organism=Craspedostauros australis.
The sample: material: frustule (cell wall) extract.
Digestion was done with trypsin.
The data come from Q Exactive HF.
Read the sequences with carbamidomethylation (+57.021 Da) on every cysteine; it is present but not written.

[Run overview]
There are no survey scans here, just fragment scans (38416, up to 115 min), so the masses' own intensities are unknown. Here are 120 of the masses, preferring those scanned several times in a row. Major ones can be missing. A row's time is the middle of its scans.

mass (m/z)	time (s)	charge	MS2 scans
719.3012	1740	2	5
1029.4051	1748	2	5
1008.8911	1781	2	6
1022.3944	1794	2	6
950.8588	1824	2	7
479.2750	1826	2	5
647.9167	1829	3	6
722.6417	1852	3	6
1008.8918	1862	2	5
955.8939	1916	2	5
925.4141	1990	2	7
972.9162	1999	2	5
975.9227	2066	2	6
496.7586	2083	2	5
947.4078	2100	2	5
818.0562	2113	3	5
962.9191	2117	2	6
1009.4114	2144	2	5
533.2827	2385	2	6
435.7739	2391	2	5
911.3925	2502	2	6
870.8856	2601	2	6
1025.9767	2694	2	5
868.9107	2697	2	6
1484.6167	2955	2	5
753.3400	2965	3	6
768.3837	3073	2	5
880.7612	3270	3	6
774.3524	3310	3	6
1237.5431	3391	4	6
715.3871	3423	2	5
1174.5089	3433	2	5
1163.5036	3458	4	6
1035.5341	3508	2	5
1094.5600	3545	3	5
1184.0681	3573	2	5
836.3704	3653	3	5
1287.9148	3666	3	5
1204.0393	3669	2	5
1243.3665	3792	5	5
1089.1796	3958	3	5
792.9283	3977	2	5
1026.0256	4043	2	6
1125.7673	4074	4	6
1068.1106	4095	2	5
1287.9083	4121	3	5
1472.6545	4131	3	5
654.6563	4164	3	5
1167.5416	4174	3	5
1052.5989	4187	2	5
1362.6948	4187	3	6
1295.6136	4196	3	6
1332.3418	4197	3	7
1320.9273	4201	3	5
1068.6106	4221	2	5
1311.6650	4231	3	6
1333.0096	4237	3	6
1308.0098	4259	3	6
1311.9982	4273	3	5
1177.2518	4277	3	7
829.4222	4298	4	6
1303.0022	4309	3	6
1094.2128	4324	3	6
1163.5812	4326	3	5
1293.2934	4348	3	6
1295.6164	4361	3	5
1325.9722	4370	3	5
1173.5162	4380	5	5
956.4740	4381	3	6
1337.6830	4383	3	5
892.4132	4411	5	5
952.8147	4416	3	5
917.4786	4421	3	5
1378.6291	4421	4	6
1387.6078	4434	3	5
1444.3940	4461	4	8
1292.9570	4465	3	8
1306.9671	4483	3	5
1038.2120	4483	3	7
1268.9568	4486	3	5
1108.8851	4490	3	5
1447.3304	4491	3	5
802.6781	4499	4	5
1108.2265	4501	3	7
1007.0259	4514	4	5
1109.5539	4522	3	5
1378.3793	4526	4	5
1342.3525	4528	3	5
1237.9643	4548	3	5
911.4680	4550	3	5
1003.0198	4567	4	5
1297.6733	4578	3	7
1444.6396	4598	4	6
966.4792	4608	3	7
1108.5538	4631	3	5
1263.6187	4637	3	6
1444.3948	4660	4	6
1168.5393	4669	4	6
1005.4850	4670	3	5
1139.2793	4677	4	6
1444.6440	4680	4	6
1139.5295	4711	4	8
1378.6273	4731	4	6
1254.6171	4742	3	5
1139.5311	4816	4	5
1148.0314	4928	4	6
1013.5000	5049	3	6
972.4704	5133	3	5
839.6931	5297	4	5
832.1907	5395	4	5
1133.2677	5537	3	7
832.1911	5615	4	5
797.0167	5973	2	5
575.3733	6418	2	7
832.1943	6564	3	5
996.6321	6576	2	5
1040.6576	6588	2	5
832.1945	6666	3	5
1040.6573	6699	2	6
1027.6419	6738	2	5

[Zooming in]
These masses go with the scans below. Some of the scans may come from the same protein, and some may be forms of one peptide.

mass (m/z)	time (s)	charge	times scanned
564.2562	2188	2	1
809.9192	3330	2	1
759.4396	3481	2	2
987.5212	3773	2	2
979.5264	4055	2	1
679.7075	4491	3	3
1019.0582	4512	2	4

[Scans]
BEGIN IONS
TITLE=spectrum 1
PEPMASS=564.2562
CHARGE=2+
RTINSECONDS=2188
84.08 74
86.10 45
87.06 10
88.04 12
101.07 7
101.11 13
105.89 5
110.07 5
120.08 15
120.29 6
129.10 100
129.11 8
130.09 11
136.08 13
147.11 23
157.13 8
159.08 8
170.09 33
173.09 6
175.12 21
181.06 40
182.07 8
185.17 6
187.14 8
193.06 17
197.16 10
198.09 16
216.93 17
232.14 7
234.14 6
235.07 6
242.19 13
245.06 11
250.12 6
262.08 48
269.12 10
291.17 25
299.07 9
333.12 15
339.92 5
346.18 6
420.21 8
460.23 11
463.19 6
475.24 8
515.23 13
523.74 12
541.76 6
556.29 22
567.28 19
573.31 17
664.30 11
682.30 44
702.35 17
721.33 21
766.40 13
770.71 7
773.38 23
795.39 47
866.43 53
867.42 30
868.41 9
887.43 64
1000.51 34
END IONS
Potential peptides:
  NM[+15.9949]AIDFEGSK (0.99)
From: Vesicle-fusing ATPase (CAUS1442_LOCUS7966, A0A7R9WX02)
Fragment ions: 147.11: y1, 234.14: y2, 291.17: y3, 420.21: y4, 567.28: y5, 682.30: y6, 795.39: y7, 866.43: y8, 262.08: b2, 333.12: b3, 129.10: y1-H2O, 130.09: y1-NH3, 198.09: b2-CH4SO, 245.06: b2-NH3, 269.12: b3-CH4SO, 87.06: a1, 84.08: imm. K-NH3, 86.10: imm. L/I, 88.04: imm. D, 101.11: imm. K, 120.08: imm. F

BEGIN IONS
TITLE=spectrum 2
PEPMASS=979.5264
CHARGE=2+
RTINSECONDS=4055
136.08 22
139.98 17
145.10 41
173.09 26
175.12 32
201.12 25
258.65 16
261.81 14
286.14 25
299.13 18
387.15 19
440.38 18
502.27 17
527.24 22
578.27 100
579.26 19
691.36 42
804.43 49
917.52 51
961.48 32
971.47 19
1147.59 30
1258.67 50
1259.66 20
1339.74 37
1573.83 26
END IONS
Potential peptides:
  IDGVDSLNNILLIGMTNR (0.90)
From: Vesicle-fusing ATPase (CAUS1442_LOCUS7966, A0A7R9WX02)
Fragment ions: 175.12: y1, 578.27: y5, 691.36: y6, 804.43: y7, 917.52: y8, 1573.83: y14, 286.14: b3, 201.12: a2

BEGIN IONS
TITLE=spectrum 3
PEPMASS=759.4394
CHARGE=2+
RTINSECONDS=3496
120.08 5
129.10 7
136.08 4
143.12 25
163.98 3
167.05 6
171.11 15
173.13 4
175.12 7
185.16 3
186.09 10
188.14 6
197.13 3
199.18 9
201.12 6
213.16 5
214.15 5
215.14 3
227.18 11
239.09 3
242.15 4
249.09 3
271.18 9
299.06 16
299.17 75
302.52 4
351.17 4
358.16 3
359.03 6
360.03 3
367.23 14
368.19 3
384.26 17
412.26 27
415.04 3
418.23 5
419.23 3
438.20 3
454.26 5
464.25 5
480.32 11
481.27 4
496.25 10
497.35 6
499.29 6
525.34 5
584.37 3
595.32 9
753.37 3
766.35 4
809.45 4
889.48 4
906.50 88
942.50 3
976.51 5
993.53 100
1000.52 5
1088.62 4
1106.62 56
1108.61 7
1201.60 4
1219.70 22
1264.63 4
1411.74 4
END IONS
Potential peptides:
  LGQLLSPTIVSFSR (0.99)
From: Vesicle-fusing ATPase (CAUS1442_LOCUS7966, A0A7R9WX02)
Fragment ions: 175.12: y1, 496.25: y4, 595.32: y5, 809.45: y7, 906.50: y8, 993.53: y9, 1106.62: y10, 1219.70: y11, 171.11: b2, 299.17: b3, 412.26: b4, 525.34: b5, 889.48: y8-NH3, 976.51: y9-NH3, 1088.62: y10-H2O, 143.12: a2, 271.18: a3, 384.26: a4, 497.35: a5, 173.13: internal LS-CO, 185.16: internal IV-CO, 186.09: internal GQ, 199.18: internal LL-CO, 201.12: internal LS, 213.16: internal IV, 214.15: internal QL-CO, 215.14: internal TI, 227.18: internal LL, 242.15: internal QL, 120.08: imm. F

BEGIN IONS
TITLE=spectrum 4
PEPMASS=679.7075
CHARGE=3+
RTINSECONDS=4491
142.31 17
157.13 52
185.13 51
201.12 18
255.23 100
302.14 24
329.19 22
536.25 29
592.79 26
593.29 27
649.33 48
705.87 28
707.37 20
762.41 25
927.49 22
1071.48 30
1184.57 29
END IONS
Potential peptides:
  LAETVLLLLEEHVM[+15.9949]TPGR (0.90)
From: Vesicle-fusing ATPase (CAUS1442_LOCUS7966, A0A7R9WX02)
Fragment ions: 329.19: y3, 1071.48: y9, 536.25: y9++, 1184.57: y10, 592.79: y10++, 649.33: y11++, 705.87: y12++, 762.41: y13++, 185.13: b2, 157.13: a2, 201.12: internal TV, 302.14: internal AET, 593.29: y10++ M+1

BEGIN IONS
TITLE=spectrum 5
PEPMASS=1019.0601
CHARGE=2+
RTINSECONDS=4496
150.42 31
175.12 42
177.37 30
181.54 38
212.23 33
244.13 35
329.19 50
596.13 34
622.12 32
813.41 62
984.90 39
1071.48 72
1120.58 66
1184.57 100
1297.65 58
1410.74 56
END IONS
Same neutral mass as scan 4, at another charge and at about the same time. The peaks in common include that scan's y3, y9 and y10.
Potential peptides:
  LAETVLLLLEEHVM[+15.9949]TPGR (0.90)
From: Vesicle-fusing ATPase (CAUS1442_LOCUS7966, A0A7R9WX02)
Fragment ions: 175.12: y1, 329.19: y3, 813.41: y7, 1071.48: y9, 1184.57: y10, 1297.65: y11, 1410.74: y12, 1120.58: y10-CH4SO

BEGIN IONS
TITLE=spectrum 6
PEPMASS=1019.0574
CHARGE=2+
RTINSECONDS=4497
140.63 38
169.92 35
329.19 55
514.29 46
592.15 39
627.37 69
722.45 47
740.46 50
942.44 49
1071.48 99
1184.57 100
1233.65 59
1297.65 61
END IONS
The same neutral mass as scan 4, in a different charge state and at about the same time. The peaks in common include that scan's y3, y9 and y10.
Potential peptides:
  LAETVLLLLEEHVM[+15.9949]TPGR (0.90)
From: Vesicle-fusing ATPase (CAUS1442_LOCUS7966, A0A7R9WX02)
Fragment ions: 329.19: y3, 942.44: y8, 1071.48: y9, 1184.57: y10, 1297.65: y11, 514.29: b5, 627.37: b6, 740.46: b7, 1233.65: y11-CH4SO, 722.45: b7-H2O

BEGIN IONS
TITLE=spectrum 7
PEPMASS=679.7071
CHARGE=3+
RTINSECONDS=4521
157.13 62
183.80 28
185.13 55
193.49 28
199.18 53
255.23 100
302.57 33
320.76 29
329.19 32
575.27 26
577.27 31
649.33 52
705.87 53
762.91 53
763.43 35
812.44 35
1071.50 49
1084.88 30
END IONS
Same precursor as scan 4. Recurring here: that scan's b2, y3, y9, y11++ and y12++.
Potential peptides:
  LAETVLLLLEEHVM[+15.9949]TPGR (0.90)
From: Vesicle-fusing ATPase (CAUS1442_LOCUS7966, A0A7R9WX02)
Fragment ions: 329.19: y3, 577.27: y5, 1071.50: y9, 649.33: y11++, 705.87: y12++, 185.13: b2, 157.13: a2

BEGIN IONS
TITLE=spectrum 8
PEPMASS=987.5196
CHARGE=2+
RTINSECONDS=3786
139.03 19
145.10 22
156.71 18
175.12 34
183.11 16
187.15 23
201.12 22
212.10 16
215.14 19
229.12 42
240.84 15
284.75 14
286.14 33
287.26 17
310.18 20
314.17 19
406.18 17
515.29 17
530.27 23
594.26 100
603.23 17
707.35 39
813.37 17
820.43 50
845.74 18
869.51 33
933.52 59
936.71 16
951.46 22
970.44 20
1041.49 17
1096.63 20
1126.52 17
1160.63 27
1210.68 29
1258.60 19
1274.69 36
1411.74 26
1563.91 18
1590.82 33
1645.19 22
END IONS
Against scan 2, this peptide measures about 15.99 Da heavier. The peaks in common include scan 2's b3 and y1. Shifted by that mass: scan 2's y5 to 594.26, y6 to 707.35, y7 to 820.43, y8 to 933.52.
Potential peptides:
  IDGVDSLNNILLIGM[+15.9949]TNR (0.99)
From: Vesicle-fusing ATPase (CAUS1442_LOCUS7966, A0A7R9WX02)
Fragment ions: 175.12: y1, 594.26: y5, 707.35: y6, 820.43: y7, 933.52: y8, 1160.63: y10, 1274.69: y11, 229.12: b2, 286.14: b3, 515.29: y9-NH3++, 201.12: a2

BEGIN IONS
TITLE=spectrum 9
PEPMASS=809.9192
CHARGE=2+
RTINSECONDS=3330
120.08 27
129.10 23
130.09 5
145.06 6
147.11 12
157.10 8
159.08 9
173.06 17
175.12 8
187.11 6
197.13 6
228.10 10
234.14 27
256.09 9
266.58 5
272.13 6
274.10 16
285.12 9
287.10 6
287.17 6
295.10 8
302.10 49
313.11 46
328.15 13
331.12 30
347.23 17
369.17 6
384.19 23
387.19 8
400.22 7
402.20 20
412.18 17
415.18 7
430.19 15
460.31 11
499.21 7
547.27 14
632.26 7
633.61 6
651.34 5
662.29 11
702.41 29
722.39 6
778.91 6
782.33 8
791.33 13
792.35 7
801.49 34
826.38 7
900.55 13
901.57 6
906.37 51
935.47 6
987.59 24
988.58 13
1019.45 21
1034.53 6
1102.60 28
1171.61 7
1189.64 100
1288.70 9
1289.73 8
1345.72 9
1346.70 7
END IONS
Potential peptides:
  DGTGVSDSVVNQLLSK (0.99)
From: Vesicle-fusing ATPase (CAUS1442_LOCUS7966, A0A7R9WX02)
Fragment ions: 147.11: y1, 234.14: y2, 347.23: y3, 460.31: y4, 702.41: y6, 801.49: y7, 900.55: y8, 987.59: y9, 1102.60: y10, 1189.64: y11, 1288.70: y12, 1345.72: y13, 173.06: b2, 274.10: b3, 331.12: b4, 430.19: b5, 632.26: b7, 129.10: y1-H2O, 130.09: y1-NH3, 1171.61: y11-H2O, 256.09: b3-H2O, 313.11: b4-H2O, 412.18: b5-H2O, 499.21: b6-H2O, 145.06: a2, 402.20: a5, 157.10: internal GV, 159.08: internal GT, 187.11: internal VS, 400.22: internal SVVN

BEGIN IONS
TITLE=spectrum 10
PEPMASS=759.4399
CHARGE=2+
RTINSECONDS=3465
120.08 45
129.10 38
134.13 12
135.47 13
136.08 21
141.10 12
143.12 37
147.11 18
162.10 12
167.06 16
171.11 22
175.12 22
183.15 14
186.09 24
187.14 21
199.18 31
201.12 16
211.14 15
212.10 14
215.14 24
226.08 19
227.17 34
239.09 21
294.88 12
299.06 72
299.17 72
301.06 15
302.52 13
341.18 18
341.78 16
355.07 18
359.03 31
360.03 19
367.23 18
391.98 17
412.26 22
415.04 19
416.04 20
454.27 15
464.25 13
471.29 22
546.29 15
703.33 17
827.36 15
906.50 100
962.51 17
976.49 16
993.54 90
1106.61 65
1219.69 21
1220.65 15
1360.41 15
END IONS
Same precursor as scan 3. Shared peaks include scan 3's b2, b3, b4, y1, y8 and y9.
Potential peptides:
  LGQLLSPTIVSFSR (0.90)
From: Vesicle-fusing ATPase (CAUS1442_LOCUS7966, A0A7R9WX02)
Fragment ions: 175.12: y1, 906.50: y8, 993.54: y9, 171.11: b2, 299.17: b3, 412.26: b4, 143.12: a2, 120.08: imm. F

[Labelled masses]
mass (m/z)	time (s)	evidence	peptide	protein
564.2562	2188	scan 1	NM[+15.9949]AIDFEGSK	Vesicle-fusing ATPase (A0A7R9WX02)
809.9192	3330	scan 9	DGTGVSDSVVNQLLSK	Vesicle-fusing ATPase (A0A7R9WX02)
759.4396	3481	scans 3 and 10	LGQLLSPTIVSFSR	Vesicle-fusing ATPase (A0A7R9WX02)
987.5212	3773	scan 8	IDGVDSLNNILLIGM[+15.9949]TNR	Vesicle-fusing ATPase (A0A7R9WX02)
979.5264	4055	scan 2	IDGVDSLNNILLIGMTNR	Vesicle-fusing ATPase (A0A7R9WX02)
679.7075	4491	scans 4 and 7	LAETVLLLLEEHVM[+15.9949]TPGR	Vesicle-fusing ATPase (A0A7R9WX02)
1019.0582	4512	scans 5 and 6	LAETVLLLLEEHVM[+15.9949]TPGR	Vesicle-fusing ATPase (A0A7R9WX02)

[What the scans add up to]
- Scans 1, 2, 3, 4, 5, 6, 7, 8, 9 and 10: 5 peptides of Vesicle-fusing ATPase (CAUS1442_LOCUS7966, A0A7R9WX02). These scans cover residues 75-102, 126-139 and 298-331 of its 694 residues.